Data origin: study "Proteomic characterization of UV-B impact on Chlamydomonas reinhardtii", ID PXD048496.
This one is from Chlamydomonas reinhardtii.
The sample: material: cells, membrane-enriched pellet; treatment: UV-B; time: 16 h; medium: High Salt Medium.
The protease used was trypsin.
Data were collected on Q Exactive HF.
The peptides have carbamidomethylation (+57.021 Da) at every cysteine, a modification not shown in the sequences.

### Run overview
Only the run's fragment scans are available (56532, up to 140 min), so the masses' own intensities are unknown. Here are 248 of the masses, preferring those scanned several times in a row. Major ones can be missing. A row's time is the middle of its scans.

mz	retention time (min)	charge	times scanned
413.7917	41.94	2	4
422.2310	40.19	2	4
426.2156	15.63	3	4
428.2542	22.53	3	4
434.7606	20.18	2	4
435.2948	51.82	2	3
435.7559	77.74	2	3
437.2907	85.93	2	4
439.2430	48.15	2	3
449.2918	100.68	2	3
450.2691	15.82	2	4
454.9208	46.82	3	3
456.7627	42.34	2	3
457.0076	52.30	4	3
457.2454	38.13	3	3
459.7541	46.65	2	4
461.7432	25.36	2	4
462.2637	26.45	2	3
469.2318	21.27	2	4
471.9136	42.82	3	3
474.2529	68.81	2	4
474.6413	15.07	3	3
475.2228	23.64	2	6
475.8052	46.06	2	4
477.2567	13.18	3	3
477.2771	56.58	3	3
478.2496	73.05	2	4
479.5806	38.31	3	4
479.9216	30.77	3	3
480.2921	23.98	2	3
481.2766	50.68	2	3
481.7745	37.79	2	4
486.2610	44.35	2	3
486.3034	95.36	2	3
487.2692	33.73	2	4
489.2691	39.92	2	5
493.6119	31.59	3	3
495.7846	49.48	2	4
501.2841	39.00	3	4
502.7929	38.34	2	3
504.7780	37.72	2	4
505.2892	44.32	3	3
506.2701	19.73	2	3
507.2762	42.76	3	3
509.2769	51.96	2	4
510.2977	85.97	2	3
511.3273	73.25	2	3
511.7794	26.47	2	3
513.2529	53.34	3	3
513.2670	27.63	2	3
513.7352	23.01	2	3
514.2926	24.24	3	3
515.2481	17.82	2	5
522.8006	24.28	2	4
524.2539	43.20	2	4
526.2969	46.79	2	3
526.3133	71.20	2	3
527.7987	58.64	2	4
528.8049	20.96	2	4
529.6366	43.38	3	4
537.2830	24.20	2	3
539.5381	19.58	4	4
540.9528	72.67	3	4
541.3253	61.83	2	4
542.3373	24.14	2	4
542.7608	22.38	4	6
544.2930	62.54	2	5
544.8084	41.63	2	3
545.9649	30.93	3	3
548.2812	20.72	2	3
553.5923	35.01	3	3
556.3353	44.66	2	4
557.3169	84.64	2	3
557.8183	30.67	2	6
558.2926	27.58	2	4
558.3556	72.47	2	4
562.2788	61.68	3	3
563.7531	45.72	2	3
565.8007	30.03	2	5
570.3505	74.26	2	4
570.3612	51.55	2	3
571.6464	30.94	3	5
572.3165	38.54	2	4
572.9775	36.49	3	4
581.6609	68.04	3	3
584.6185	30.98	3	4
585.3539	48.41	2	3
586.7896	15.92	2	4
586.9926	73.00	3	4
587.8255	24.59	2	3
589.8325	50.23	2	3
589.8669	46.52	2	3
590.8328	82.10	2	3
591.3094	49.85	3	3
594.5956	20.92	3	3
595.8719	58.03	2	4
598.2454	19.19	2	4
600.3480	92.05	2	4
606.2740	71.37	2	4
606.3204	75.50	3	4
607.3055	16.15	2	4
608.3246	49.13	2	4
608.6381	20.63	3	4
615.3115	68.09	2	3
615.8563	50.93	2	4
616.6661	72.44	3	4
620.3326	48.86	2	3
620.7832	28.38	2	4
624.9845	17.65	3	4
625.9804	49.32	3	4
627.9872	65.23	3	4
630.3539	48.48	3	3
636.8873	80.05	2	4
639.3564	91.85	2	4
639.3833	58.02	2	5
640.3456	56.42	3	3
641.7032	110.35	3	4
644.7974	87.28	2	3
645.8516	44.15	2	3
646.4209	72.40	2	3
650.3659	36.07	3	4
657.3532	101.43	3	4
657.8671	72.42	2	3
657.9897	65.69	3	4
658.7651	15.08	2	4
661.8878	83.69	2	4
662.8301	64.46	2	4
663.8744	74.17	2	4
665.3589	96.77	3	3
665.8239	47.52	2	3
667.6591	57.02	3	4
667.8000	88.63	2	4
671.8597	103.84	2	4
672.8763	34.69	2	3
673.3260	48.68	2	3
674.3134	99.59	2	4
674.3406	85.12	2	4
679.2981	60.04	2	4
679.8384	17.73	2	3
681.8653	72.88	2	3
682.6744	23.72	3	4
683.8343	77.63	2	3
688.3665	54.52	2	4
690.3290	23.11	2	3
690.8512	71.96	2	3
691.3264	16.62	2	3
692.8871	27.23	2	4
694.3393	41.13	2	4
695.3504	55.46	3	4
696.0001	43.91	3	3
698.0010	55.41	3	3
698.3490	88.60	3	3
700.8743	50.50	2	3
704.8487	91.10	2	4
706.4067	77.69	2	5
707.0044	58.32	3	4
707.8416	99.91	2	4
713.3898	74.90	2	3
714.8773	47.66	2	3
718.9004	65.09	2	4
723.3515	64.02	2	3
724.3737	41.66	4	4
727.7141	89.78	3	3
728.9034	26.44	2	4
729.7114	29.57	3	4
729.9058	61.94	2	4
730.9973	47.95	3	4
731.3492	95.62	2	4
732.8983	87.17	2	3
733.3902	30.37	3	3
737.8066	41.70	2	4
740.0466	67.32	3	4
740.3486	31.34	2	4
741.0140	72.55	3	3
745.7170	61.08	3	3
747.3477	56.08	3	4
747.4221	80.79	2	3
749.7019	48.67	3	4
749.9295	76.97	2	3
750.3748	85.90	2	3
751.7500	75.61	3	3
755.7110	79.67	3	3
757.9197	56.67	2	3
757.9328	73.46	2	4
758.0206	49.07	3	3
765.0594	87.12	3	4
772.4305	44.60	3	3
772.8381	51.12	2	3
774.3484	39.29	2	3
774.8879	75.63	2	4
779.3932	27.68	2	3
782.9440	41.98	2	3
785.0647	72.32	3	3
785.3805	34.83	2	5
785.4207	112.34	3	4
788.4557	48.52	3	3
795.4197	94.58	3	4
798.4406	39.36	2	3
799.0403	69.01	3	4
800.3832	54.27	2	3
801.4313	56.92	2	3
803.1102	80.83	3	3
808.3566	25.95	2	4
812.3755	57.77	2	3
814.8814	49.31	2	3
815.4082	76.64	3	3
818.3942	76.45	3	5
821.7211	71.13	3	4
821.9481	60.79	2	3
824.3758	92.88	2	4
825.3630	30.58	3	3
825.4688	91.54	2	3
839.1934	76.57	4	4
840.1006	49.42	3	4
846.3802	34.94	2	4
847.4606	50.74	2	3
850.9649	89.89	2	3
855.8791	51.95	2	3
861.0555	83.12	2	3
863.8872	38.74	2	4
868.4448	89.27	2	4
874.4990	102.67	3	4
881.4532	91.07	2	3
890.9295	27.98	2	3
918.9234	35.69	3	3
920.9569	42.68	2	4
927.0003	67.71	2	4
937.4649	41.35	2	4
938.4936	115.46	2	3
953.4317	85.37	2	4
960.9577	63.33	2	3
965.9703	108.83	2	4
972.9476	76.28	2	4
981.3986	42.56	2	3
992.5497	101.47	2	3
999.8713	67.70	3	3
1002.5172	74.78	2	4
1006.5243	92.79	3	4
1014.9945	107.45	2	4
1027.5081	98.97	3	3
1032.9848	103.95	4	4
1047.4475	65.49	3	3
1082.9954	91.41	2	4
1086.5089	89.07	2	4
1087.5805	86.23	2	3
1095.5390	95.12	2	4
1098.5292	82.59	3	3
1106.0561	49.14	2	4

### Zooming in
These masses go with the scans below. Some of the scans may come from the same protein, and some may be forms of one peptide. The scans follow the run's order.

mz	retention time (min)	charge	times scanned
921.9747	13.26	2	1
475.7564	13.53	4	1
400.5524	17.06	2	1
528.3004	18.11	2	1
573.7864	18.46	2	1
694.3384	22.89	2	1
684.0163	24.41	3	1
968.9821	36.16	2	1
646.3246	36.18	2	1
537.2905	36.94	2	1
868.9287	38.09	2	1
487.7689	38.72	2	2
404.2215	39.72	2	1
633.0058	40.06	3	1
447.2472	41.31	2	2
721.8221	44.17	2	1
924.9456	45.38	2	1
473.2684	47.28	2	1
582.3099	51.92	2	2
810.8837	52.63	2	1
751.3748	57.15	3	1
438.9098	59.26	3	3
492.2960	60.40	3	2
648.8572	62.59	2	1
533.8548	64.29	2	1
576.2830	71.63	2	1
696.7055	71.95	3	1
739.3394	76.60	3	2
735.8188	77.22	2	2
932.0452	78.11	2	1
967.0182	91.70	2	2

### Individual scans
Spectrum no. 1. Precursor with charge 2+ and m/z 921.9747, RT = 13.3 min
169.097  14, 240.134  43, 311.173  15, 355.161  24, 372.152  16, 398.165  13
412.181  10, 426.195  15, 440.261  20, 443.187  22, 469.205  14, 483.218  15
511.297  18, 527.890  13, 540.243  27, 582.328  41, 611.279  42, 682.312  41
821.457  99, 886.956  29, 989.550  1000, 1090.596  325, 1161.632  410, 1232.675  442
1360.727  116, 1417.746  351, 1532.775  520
Interpretation: YGLGYGAVVVRPDSAYR (prob. 60%)
From: SRCR domain-containing protein (CHLRE_16g654950v5, A0A2K3CT62), if the peptide is right
Ions assigned: 611.279 (b6), 682.312 (b7), 1161.632 (y10), 1232.675 (b12)

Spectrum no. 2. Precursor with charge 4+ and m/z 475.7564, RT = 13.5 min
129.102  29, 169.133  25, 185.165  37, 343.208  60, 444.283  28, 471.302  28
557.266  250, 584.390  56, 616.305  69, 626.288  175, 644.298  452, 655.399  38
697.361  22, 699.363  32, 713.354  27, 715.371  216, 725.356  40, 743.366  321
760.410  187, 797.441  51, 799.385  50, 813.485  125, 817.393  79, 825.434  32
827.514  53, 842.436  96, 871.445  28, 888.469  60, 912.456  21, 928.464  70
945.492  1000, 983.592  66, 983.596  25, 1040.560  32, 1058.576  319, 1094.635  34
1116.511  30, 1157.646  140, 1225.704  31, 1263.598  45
Interpretation: VREGDSVVIGQCRPLSK (prob. 98%)
From: Small ribosomal subunit protein uS17 N-terminal domain-containing protein (CHLRE_12g514500v5, A8JHC3)
Ions assigned: 129.102 (y1-H2O), 444.283 (y4), 557.266 (b5), 616.305 (a6), 626.288 (b6-H2O), 644.298 (b6), 715.371 (a7), 725.356 (b7-H2O), 743.366 (b7), 760.410 (y6), 842.436 (b8), 871.445 (y7-NH3), 888.469 (y7), 928.464 (y8-NH3), 945.492 (y8), 1040.560 (y9-H2O), 1058.576 (y9), 1157.646 (y10)

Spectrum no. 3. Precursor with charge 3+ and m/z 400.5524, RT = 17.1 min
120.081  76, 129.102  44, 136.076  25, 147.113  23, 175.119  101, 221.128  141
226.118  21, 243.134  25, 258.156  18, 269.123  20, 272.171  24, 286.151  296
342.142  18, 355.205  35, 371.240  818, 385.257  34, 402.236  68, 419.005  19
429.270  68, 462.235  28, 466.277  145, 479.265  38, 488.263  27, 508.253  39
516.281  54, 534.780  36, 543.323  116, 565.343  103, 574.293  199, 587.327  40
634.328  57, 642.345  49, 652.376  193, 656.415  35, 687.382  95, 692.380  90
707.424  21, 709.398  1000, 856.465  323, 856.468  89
Interpretation: LETFGSVYKR (prob. 99%)
From: 40S ribosomal protein S7 (CHLRE_12g498900v5, A8JGI9)
Ions assigned: 120.081 (imm(F)), 136.076 (imm(Y)), 175.119 (y1), 243.134 (b2), 355.205 (y6 2+), 466.277 (y3), 479.265 (y8 2+), 534.780 (y9-H2O 2+), 565.343 (y4), 652.376 (y5), 709.398 (y6), 856.468 (y7)

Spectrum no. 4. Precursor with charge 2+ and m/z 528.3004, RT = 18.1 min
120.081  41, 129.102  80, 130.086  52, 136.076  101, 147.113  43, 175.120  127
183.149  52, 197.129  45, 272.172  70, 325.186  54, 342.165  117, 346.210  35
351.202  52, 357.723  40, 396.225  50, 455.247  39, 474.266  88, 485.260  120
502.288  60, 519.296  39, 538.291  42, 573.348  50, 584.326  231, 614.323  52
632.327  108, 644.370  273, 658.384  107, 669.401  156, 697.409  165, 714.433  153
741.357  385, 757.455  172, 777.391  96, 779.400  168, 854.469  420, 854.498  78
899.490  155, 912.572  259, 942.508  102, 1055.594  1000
Interpretation: (fo)-DVVIVGNRR (prob. 85%)
From: 40S ribosomal protein S7 (CHLRE_12g498900v5, A8JGI9)
Ions assigned: 175.120 (y1), 342.165 (b3), 357.723 (y6 2+), 455.247 (b4), 485.260 (y4-NH3), 502.288 (y4), 519.296 (precursor-H2O 2+), 584.326 (y5-NH3), 697.409 (y6-NH3), 714.433 (y6), 912.572 (y8), 1055.594 (precursor)

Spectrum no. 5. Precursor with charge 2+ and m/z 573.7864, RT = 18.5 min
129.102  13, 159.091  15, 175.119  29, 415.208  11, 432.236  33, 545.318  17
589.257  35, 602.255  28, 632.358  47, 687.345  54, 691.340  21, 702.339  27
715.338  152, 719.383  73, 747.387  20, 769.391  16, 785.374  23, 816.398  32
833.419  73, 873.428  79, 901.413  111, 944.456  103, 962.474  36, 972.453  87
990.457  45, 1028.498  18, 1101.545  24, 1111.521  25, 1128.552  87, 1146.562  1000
Interpretation: (fo)-RENSSLWAR (prob. 85%)
From: Photosystem II protein D1 (psbA, P07753)
Ions assigned: 159.091 (imm(W)), 175.119 (y1), 415.208 (y3-NH3), 432.236 (y3), 545.318 (y4), 602.255 (b5), 632.358 (y5), 687.345 (a6), 715.338 (b6), 719.383 (y6), 816.398 (y7-NH3), 833.419 (y7), 901.413 (b7), 944.456 (y8-H2O), 962.474 (y8), 972.453 (b8), 1146.562 (precursor)

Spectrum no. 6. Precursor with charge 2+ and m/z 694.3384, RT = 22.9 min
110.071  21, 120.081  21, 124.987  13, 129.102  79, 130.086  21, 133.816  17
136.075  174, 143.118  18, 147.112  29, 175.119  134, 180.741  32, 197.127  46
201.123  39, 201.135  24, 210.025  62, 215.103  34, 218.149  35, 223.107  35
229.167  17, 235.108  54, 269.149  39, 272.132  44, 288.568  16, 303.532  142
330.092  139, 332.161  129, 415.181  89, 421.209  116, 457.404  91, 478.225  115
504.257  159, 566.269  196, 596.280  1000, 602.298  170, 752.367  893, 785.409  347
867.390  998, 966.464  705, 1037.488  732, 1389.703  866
Interpretation: VSYAVDTFNTNR at M+1 (prob. 99%)
From: SnoaL-like domain-containing protein (CHLRE_02g088500v5, A0A2K3E146)
Ions assigned: 120.081 (imm(F)), 136.075 (imm(Y)), 175.119 (y1), 215.103 (internal VD), 235.108 (internal YA), 272.132 (y2-NH3), 332.161 (b3-H2O), 421.209 (b4), 504.257 (y4), 752.367 (y6), 867.390 (y7), 966.464 (y8), 1037.488 (y9)

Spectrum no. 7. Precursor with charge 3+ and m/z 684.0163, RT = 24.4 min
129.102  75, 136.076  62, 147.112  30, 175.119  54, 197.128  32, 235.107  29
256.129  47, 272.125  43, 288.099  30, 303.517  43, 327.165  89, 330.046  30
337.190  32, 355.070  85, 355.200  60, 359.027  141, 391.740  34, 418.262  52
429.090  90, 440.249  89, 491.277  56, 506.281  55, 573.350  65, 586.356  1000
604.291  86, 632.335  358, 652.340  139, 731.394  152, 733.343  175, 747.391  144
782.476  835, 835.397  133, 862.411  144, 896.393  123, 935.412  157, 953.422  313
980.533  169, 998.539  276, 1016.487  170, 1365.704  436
Interpretation: TKSSEAEYGVDTPVPASALK (prob. 90%)
From: Mitochondrial NADH:ubiquinone oxidoreductase 23 kDa subunit (CHLRE_14g617826v5, Q6QAY4)
Ions assigned: 129.102 (y1-H2O), 136.076 (imm(Y)), 147.112 (y1), 197.128 (internal PV), 256.129 (internal PAS), 272.125 (internal GVD), 327.165 (internal PASA), 391.740 (y8 2+), 418.262 (y4), 440.249 (internal PASAL), 586.356 (y6), 604.291 (b6), 733.343 (b7), 782.476 (y8), 896.393 (b8), 935.412 (b9-H2O), 953.422 (b9), 980.533 (y10-H2O), 998.539 (y10)

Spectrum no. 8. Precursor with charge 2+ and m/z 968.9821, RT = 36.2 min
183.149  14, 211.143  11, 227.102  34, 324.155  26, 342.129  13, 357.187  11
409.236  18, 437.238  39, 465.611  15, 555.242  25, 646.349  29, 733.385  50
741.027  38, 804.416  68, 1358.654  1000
Interpretation: AAPEPIPEDAAAASAAAAASGK (prob. 60%)
From: SnoaL-like domain-containing protein (CHLRE_02g088500v5, A0A2K3E146), if the peptide is right
Ions assigned: 183.149 (internal PI-CO), 211.143 (internal PI), 227.102 (internal PE), 324.155 (internal PEP), 342.129 (internal PED), 437.238 (internal PEPI), 555.242 (internal PEDAAA), 646.349 (y8), 733.385 (y9), 804.416 (y10), 1358.654 (y16)

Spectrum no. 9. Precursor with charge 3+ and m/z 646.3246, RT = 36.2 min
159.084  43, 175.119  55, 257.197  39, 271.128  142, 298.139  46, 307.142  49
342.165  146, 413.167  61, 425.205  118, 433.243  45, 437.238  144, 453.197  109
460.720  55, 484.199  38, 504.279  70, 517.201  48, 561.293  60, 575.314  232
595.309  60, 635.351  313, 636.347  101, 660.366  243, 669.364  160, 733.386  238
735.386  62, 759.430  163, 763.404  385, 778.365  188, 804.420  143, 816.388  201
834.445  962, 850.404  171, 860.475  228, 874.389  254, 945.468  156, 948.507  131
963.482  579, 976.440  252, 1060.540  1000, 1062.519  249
Interpretation: AAPEPIPEDAAAASAAAAASGK (prob. 90%)
From: SnoaL-like domain-containing protein (CHLRE_02g088500v5, A0A2K3E146)
Ions assigned: 433.243 (y5), 504.279 (y6), 575.314 (y7), 733.386 (y9), 804.420 (y10), 1062.519 (b11)

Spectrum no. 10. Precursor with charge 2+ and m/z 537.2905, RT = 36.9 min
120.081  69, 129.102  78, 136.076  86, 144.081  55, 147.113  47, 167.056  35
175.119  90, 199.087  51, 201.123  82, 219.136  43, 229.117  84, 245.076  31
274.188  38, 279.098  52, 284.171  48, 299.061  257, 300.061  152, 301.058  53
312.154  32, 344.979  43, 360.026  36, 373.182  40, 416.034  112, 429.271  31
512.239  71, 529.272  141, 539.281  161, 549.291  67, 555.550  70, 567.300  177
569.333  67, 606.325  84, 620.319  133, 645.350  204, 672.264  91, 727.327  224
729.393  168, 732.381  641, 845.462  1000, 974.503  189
Interpretation: VEISGNLWR (prob. 99%)
From: Pherophorin domain-containing protein (CHLRE_10g451752v5, A0A2K3DB82)
Ions assigned: 175.119 (y1), 201.123 (a2), 229.117 (b2), 645.350 (y5), 732.381 (y6), 845.462 (y7), 974.503 (y8)

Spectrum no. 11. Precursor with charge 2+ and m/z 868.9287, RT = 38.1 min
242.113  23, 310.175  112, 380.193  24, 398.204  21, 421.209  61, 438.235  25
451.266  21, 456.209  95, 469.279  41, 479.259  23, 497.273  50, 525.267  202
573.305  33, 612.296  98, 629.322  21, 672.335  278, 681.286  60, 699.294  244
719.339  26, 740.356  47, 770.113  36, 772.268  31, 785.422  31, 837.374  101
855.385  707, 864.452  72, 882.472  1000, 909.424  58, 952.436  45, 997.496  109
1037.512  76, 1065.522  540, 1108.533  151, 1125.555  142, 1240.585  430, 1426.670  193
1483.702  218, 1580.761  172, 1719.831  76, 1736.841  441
Interpretation: none found

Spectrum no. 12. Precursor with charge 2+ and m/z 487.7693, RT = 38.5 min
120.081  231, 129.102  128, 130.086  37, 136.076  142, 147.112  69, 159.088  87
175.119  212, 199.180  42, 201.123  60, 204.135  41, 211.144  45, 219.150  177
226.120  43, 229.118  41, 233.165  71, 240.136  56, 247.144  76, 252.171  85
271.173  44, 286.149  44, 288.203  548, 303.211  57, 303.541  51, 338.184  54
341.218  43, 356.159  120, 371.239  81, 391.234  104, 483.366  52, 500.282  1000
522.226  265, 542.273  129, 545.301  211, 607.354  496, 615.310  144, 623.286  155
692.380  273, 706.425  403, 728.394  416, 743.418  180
Interpretation: VFLDPDLR (prob. 98%)
From: Amine oxidase domain-containing protein (CHLRE_16g686400v5, A0A2K3CUP7)
Ions assigned: 120.081 (imm(F)), 175.119 (y1), 201.123 (internal LD-CO), 219.150 (a2), 229.118 (internal LD), 247.144 (b2), 271.173 (y2-NH3), 288.203 (y2), 500.282 (y4), 615.310 (y5), 728.394 (y6)

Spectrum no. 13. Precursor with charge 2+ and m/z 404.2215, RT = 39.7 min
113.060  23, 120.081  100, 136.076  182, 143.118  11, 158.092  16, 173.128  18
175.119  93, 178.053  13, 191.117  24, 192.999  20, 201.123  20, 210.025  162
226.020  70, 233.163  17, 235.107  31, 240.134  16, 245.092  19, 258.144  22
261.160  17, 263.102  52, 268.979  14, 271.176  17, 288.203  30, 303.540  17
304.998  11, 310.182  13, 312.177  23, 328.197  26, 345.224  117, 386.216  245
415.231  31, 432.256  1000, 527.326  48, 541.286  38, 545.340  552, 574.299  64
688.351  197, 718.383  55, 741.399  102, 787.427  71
Interpretation: FLDSAVR (prob. 40%)
From: Uncharacterized protein (CHLRE_02g115500v5, A0A2K3E390), if the peptide is right
Ions assigned: 120.081 (imm(F)), 158.092 (y1-NH3), 175.119 (y1), 233.163 (a2), 240.134 (internal SAV-H2O), 258.144 (internal SAV), 261.160 (b2), 328.197 (y3-NH3), 345.224 (y3), 415.231 (y4-NH3), 432.256 (y4)

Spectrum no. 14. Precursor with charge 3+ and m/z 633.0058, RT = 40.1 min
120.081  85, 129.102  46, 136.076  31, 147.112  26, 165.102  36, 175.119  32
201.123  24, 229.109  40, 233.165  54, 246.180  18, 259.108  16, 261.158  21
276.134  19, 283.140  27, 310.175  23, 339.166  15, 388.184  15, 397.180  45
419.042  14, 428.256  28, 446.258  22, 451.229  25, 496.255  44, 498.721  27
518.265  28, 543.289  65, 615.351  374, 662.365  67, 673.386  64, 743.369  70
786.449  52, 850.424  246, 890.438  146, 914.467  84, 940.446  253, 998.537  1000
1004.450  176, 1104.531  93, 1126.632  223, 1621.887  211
Interpretation: FQPANNVKPDITHIFR (prob. 90%)
From: Ribophorin II (CHLRE_08g368450v5, A0A2K3DH22)
Ions assigned: 120.081 (imm(F)), 175.119 (y1), 233.165 (internal IF-CO), 259.108 (b2-NH3), 261.158 (internal IF), 276.134 (b2), 283.140 (internal PAN), 397.180 (internal PANN), 496.255 (internal PANNV), 673.386 (y5), 786.449 (y6), 998.537 (y8), 1126.632 (y9), 1621.887 (y14)

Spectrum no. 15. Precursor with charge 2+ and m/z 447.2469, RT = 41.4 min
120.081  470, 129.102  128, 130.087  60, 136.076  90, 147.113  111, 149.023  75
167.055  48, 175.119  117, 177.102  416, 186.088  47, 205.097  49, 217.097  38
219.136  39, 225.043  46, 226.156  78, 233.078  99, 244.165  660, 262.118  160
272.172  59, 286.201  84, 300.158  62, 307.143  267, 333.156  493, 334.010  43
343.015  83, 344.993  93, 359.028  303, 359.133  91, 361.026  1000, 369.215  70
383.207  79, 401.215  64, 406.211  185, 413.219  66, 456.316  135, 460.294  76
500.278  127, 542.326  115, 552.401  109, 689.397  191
Interpretation: GFFNAIPK (prob. 95%)
From: Uncharacterized protein (CHLRE_02g097650v5, A8I274)
Ions assigned: 120.081 (imm(F)), 129.102 (y1-H2O), 130.087 (y1-NH3), 147.113 (y1), 177.102 (a2), 205.097 (b2), 226.156 (y2-H2O), 244.165 (y2), 333.156 (internal FNA), 542.326 (y5), 689.397 (y6)

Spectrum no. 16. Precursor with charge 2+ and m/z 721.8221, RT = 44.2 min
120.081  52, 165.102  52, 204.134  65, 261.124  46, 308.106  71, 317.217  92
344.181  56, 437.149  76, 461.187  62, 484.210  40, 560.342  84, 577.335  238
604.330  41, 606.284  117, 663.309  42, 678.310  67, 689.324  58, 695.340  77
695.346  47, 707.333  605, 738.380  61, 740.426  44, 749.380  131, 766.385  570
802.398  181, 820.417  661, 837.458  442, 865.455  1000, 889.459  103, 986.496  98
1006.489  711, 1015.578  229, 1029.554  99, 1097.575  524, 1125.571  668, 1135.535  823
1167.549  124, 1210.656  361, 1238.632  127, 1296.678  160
Interpretation: FCEWITSTENR (prob. 99%)
From: Photosystem II protein D1 (psbA, P07753)
Ions assigned: 120.081 (imm(F)), 308.106 (b2), 437.149 (b3), 606.284 (y5), 689.324 (y6-H2O), 707.333 (y6), 802.398 (y7-H2O), 820.417 (y7), 1006.489 (y8), 1135.535 (y9)

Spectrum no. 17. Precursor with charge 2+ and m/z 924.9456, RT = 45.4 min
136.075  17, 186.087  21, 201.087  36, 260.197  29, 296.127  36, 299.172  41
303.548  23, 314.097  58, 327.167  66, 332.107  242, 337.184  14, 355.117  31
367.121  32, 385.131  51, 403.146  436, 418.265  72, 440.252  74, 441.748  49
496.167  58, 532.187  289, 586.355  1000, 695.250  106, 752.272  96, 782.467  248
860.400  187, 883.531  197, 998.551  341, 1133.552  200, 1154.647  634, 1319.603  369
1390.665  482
Relative to scan 7, the neutral mass is about 201.15 Da lighter. Shared peaks include that scan's y4, y6 and y10. Moved by the same mass: that scan's b6 to 403.146 (b4 here), b7 to 532.187 (b5 here), b8 to 695.250 (b6 here), b9 to 752.272 (b7 here).
Interpretation: (fo)-SSEAEYGVDTPVPASALK (prob. 90%)
From: Mitochondrial NADH:ubiquinone oxidoreductase 23 kDa subunit (CHLRE_14g617826v5, Q6QAY4)
Ions assigned: 136.075 (imm(Y)), 201.087 (internal EA), 260.197 (y2), 314.097 (b3-H2O), 327.167 (internal PASA), 332.107 (b3), 385.131 (b4-H2O), 403.146 (b4), 418.265 (y4), 440.252 (internal PASAL), 532.187 (b5), 586.355 (y6), 695.250 (b6), 752.272 (b7), 883.531 (y9), 998.551 (y10), 1154.647 (y12)

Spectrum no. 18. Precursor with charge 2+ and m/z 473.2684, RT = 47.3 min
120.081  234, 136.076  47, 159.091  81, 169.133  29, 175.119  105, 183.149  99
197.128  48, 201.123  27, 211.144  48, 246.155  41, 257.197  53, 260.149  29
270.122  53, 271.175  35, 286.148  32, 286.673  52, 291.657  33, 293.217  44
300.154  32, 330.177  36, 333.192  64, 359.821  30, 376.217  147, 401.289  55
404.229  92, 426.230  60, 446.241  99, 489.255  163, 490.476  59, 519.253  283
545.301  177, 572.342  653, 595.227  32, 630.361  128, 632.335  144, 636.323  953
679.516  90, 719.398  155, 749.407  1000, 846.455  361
Interpretation: VPLFWQR (prob. 99%)
From: Nucleosome assembly protein (CHLRE_06g307600v5, A0A2K3DRG2)
Ions assigned: 120.081 (imm(F)), 159.091 (imm(W)), 169.133 (a2), 175.119 (y1), 183.149 (internal PL-CO), 197.128 (b2), 211.144 (internal PL), 286.148 (y2-NH3), 489.255 (y3), 636.323 (y4), 749.407 (y5), 846.455 (y6)

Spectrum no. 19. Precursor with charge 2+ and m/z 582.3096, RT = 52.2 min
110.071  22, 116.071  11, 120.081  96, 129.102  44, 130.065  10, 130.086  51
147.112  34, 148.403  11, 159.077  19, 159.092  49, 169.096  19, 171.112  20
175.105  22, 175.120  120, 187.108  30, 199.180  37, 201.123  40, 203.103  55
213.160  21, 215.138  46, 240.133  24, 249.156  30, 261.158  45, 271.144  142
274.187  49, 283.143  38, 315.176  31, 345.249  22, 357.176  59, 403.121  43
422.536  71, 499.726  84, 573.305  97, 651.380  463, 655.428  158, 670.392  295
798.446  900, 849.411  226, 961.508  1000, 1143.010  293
Interpretation: TTYFTYLVR (prob. 98%)
From: PX domain-containing protein (CHLRE_07g326450v5, A0A2K3DJJ2)
Ions assigned: 120.081 (imm(F)), 175.105 (a2), 175.120 (y1), 203.103 (b2), 213.160 (internal LV), 274.187 (y2), 573.305 (precursor-H2O 2+), 651.380 (y5), 798.446 (y6), 961.508 (y7)

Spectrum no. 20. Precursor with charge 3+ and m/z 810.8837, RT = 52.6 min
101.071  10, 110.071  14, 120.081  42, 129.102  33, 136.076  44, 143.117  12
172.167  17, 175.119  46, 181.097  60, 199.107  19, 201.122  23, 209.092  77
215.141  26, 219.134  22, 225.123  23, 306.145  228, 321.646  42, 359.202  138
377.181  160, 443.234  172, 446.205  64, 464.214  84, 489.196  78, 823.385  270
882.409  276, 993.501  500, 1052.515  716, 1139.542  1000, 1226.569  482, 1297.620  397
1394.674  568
Interpretation: not identified

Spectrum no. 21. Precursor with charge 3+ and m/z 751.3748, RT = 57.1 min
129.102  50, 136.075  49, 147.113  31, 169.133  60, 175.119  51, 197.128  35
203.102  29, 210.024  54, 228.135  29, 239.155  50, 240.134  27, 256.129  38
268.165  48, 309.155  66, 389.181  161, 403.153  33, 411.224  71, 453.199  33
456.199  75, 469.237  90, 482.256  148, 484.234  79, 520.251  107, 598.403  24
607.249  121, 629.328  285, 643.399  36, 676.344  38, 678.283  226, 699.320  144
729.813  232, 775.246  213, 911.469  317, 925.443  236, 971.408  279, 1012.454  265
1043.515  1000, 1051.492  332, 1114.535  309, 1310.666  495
Interpretation: TTAAEPQTAAPVAAEDVFAYTK (prob. 90%)
From: Light-harvesting complex stress-related protein 3.1, chloroplastic (LHCSR3.1, P0DO19)
Ions assigned: 129.102 (y1-H2O), 136.075 (imm(Y)), 147.113 (y1), 169.133 (internal PV-CO), 197.128 (internal PV), 203.102 (b2), 240.134 (internal AAP), 256.129 (b3-H2O), 268.165 (internal APV), 411.224 (y3), 469.237 (internal PQTAA), 482.256 (y4), 629.328 (y5), 699.320 (b7), 1043.515 (y9), 1114.535 (y10), 1310.666 (y12)

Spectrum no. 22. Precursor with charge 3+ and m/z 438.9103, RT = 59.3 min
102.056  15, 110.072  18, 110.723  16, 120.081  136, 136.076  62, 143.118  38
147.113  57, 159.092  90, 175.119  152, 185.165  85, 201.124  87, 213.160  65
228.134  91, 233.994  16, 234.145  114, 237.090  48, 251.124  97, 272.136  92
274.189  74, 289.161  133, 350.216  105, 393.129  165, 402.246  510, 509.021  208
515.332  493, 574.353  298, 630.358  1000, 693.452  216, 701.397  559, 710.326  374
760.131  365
Interpretation: VLNTWADIINR (prob. 99%)
From: Photosystem II protein D1 (psbA, P07753)
Ions assigned: 159.092 (imm(W)), 175.119 (y1), 185.165 (a2), 213.160 (b2), 228.134 (internal LN), 272.136 (y2-NH3), 289.161 (y2), 402.246 (y3), 515.332 (y4), 630.358 (y5), 701.397 (y6)

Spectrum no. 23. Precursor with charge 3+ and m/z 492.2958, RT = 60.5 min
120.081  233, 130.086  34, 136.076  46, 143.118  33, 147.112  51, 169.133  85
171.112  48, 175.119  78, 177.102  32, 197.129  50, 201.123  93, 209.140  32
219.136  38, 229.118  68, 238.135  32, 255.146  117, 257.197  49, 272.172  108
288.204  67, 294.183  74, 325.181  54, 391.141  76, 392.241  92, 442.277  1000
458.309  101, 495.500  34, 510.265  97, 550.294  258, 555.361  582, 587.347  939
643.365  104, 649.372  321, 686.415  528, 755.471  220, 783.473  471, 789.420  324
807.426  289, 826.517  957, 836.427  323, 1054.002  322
Interpretation: VEIAHVASLIGLPR (prob. 99%)
From: Uncharacterized protein (CHLRE_02g097650v5, A8I274)
Ions assigned: 143.118 (internal VA-CO), 171.112 (internal VA), 175.119 (y1), 201.123 (a2), 229.118 (b2), 255.146 (y2-NH3), 272.172 (y2), 325.181 (b6 2+), 442.277 (y4), 550.294 (b5), 555.361 (y5), 649.372 (b6), 755.471 (y7), 789.420 (b8-H2O), 807.426 (b8), 826.517 (y8)

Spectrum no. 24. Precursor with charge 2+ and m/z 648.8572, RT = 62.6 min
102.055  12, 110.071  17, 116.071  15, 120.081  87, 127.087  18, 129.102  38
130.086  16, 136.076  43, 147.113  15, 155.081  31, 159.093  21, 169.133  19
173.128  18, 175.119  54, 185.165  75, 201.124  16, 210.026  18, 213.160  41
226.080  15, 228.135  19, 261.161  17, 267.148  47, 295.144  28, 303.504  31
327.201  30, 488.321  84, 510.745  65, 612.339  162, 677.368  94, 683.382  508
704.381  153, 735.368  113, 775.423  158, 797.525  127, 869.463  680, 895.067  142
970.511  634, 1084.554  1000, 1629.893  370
Compared with scan 22, the neutral mass is about 18.01 Da lighter. Recurring here: scan 22's b2 and y1. Moved by the same mass: that scan's y6 to 683.382.
Interpretation: VLNTWAD(-h2o)IINR (prob. 85%)
From: Photosystem II protein D1 (psbA, P07753)
Ions assigned: 159.093 (imm(W)), 175.119 (y1), 185.165 (a2), 213.160 (b2), 228.135 (internal LN), 327.201 (b3), 683.382 (y6), 869.463 (y7), 970.511 (y8), 1084.554 (y9)

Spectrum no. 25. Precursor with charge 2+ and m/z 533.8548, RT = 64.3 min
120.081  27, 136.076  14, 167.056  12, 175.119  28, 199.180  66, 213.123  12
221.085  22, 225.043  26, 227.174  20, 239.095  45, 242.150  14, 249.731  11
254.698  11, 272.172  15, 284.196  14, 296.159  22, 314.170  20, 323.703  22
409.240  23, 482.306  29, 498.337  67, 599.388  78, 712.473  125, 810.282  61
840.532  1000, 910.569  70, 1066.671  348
Interpretation: LLGALTPLIR (prob. 99%)
From: SnoaL-like domain-containing protein (CHLRE_02g088500v5, A0A2K3E146)
Ions assigned: 175.119 (y1), 199.180 (a2), 227.174 (b2), 242.150 (internal LGA), 284.196 (b3), 498.337 (y4), 599.388 (y5), 712.473 (y6), 840.532 (y8)

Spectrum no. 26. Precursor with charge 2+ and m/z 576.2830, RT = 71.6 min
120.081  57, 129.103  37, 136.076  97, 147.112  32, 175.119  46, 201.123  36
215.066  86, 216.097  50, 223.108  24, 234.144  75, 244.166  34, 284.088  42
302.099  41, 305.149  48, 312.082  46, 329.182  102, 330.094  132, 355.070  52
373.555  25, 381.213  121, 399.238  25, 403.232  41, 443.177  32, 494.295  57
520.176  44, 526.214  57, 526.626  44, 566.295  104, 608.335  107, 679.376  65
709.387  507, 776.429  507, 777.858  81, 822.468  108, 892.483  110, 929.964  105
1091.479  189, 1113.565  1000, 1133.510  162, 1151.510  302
Interpretation: not identified

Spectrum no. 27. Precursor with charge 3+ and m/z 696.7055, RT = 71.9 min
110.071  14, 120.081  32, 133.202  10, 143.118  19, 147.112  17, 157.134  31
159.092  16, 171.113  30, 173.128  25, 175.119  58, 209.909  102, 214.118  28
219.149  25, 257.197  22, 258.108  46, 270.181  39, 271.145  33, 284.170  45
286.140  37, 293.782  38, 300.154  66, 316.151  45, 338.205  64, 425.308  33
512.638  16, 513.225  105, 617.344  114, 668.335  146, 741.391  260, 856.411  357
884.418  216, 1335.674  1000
Interpretation: IADAVGLLPTEYDLYGIHK (prob. 90%)
From: Formate--tetrahydrofolate ligase (CHLRE_13g566000v5, A0A2K3CZE0)
Ions assigned: 110.071 (imm(H)), 143.118 (internal AV-CO), 147.112 (y1), 157.134 (a2), 171.113 (internal AV), 258.108 (internal ADA), 270.181 (internal VGL), 284.170 (y2), 286.140 (internal DAV), 300.154 (b3), 617.344 (y5), 668.335 (y11 2+), 1335.674 (y11)

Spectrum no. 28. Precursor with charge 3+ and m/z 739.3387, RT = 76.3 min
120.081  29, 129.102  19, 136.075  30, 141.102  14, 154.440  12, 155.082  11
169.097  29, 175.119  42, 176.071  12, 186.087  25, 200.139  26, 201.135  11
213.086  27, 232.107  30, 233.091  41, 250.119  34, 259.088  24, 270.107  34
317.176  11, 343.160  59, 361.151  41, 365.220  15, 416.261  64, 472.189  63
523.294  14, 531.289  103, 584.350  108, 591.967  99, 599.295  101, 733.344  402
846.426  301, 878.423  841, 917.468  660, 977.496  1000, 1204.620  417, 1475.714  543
Interpretation: (fo)-FGQEEETYNIVAAHGYFGR (prob. 40%)
From: Photosystem II protein D1 (psbA, P07753), if the peptide is right
Ions assigned: 120.081 (imm(F)), 136.075 (imm(Y)), 175.119 (y1), 176.071 (b1), 186.087 (internal GQ), 233.091 (b2), 361.151 (b3), 472.189 (b4-H2O), 599.295 (y5), 733.344 (precursor-H2O 3+), 878.423 (y8), 977.496 (y9), 1204.620 (y11)

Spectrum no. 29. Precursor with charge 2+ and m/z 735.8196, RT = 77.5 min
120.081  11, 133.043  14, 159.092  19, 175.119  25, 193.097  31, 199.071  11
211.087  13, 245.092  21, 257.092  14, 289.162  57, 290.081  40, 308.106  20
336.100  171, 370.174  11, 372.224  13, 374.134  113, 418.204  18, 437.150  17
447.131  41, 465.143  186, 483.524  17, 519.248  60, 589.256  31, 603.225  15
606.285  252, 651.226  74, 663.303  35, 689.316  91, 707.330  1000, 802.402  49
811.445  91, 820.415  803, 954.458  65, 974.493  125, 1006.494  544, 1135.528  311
Against scan 16, the neutral mass is about 28.00 Da heavier. Recurring here: scan 16's y5, y6, y7, y8 and y9. Shifted by that mass: that scan's b2 to 336.100, b3 to 465.143.
Interpretation: (fo)-FCEWITSTENR (prob. 90%)
From: Photosystem II protein D1 (psbA, P07753)
Ions assigned: 120.081 (imm(F)), 133.043 (imm(C(cam))), 159.092 (imm(W)), 175.119 (y1), 289.162 (y2), 290.081 (internal CE), 308.106 (a2), 336.100 (b2), 418.204 (y3), 437.150 (a3), 447.131 (b3-H2O), 465.143 (b3), 519.248 (y4), 589.256 (y5-NH3), 606.285 (y5), 651.226 (b4), 689.316 (y6-H2O), 707.330 (y6), 802.402 (y7-H2O), 820.415 (y7), 1006.494 (y8), 1135.528 (y9)

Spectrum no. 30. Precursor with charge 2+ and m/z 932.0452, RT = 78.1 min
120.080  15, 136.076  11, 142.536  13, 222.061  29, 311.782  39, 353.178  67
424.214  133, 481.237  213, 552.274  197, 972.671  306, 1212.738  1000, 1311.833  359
Interpretation: (pyro)-QAAVAGAVGVVAAGGITALRK (prob. 90%)
From: Mitochondrial inner membrane translocase (CHLRE_10g434250v5, A0A2K3DA29)
Ions assigned: 353.178 (b4), 424.214 (b5), 481.237 (b6), 552.274 (b7), 1212.738 (y13), 1311.833 (y14)

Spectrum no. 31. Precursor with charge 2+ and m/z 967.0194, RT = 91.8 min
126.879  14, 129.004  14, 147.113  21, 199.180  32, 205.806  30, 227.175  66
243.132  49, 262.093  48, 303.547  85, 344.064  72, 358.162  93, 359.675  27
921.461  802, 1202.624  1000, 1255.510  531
Interpretation: LLEVEFPALPTNIDAYK (prob. 90%)
From: DUF1995 domain-containing protein (CHLRE_03g184550v5, A0A2K3DY03)
Ions assigned: 147.113 (y1), 199.180 (a2), 227.175 (b2), 243.132 (internal LE), 358.162 (internal EVE), 921.461 (y8), 1202.624 (y11)

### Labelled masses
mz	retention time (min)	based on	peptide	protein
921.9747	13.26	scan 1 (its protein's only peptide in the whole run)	YGLGYGAVVVRPDSAYR (uncertain)	SRCR domain-containing protein (A0A2K3CT62), if the peptide is right (rests on one peptide)
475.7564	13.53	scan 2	VREGDSVVIGQCRPLSK	Small ribosomal subunit protein uS17 N-terminal domain-containing protein (A8JHC3)
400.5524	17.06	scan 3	LETFGSVYKR	40S ribosomal protein S7 (A8JGI9)
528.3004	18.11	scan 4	(fo)-DVVIVGNRR	40S ribosomal protein S7 (A8JGI9)
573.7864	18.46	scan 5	(fo)-RENSSLWAR	psbA
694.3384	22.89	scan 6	VSYAVDTFNTNR at M+1	SnoaL-like domain-containing protein (A0A2K3E146)
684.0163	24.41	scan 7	TKSSEAEYGVDTPVPASALK	Mitochondrial NADH:ubiquinone oxidoreductase 23 kDa subunit (Q6QAY4)
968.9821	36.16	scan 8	AAPEPIPEDAAAASAAAAASGK (uncertain)	SnoaL-like domain-containing protein (A0A2K3E146), if the peptide is right
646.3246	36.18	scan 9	AAPEPIPEDAAAASAAAAASGK	SnoaL-like domain-containing protein (A0A2K3E146)
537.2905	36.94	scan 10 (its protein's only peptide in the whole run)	VEISGNLWR	Pherophorin domain-containing protein (A0A2K3DB82) (rests on one peptide)
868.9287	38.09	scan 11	no label	-
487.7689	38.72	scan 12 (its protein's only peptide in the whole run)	VFLDPDLR	Amine oxidase domain-containing protein (A0A2K3CUP7) (rests on one peptide)
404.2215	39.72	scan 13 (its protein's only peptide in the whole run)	FLDSAVR (only a guess)	Uncharacterized protein (A0A2K3E390), if the peptide is right (rests on one peptide)
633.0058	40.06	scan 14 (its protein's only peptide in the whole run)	FQPANNVKPDITHIFR	Ribophorin II (A0A2K3DH22) (rests on one peptide)
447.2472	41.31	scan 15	GFFNAIPK	Uncharacterized protein (A8I274)
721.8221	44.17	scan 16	FCEWITSTENR	psbA
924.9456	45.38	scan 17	(fo)-SSEAEYGVDTPVPASALK	Mitochondrial NADH:ubiquinone oxidoreductase 23 kDa subunit (Q6QAY4)
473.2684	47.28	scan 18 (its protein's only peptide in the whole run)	VPLFWQR	Nucleosome assembly protein (A0A2K3DRG2) (rests on one peptide)
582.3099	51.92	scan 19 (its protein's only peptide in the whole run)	TTYFTYLVR	PX domain-containing protein (A0A2K3DJJ2) (rests on one peptide)
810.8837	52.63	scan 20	no label	-
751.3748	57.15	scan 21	TTAAEPQTAAPVAAEDVFAYTK	LHCSR3.1
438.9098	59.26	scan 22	VLNTWADIINR	psbA
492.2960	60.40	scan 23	VEIAHVASLIGLPR	Uncharacterized protein (A8I274)
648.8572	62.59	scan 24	VLNTWAD(-h2o)IINR	psbA
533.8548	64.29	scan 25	LLGALTPLIR	SnoaL-like domain-containing protein (A0A2K3E146)
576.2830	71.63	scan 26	no label	-
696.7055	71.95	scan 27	IADAVGLLPTEYDLYGIHK	Formate--tetrahydrofolate ligase (A0A2K3CZE0)
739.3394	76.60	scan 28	(fo)-FGQEEETYNIVAAHGYFGR (only a guess)	psbA, if the peptide is right
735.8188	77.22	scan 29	(fo)-FCEWITSTENR	psbA
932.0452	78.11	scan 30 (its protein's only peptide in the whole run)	(pyro)-QAAVAGAVGVVAAGGITALRK	Mitochondrial inner membrane translocase (A0A2K3DA29) (rests on one peptide)
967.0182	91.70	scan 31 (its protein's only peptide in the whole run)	LLEVEFPALPTNIDAYK	DUF1995 domain-containing protein (A0A2K3DY03) (rests on one peptide)

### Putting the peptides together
- Scans 3 and 4: 2 peptides of 40S ribosomal protein S7 (CHLRE_12g498900v5, A8JGI9). These scans cover residues 94-102 and 169-178 of its 194 residues.
- Scans 5, 16, 22, 24 and 29: 3 peptides of Photosystem II protein D1 (psbA, P07753). These scans cover residues 8-27 and 313-323 of its 352 residues. Scan 28 may belong here too.
- Scans 6, 9 and 25: 3 peptides of SnoaL-like domain-containing protein (CHLRE_02g088500v5, A0A2K3E146). These scans cover residues 213-222, 363-384 and 433-444 of its 498 residues. Scan 8 may belong here too.
- Scans 7 and 17: 2 peptides of Mitochondrial NADH:ubiquinone oxidoreductase 23 kDa subunit (CHLRE_14g617826v5, Q6QAY4). These scans cover residues 22-41 of its 219 residues.
- Scans 15 and 23: 2 peptides of Uncharacterized protein (CHLRE_02g097650v5, A8I274). These scans cover residues 74-81 and 343-356 of its 421 residues.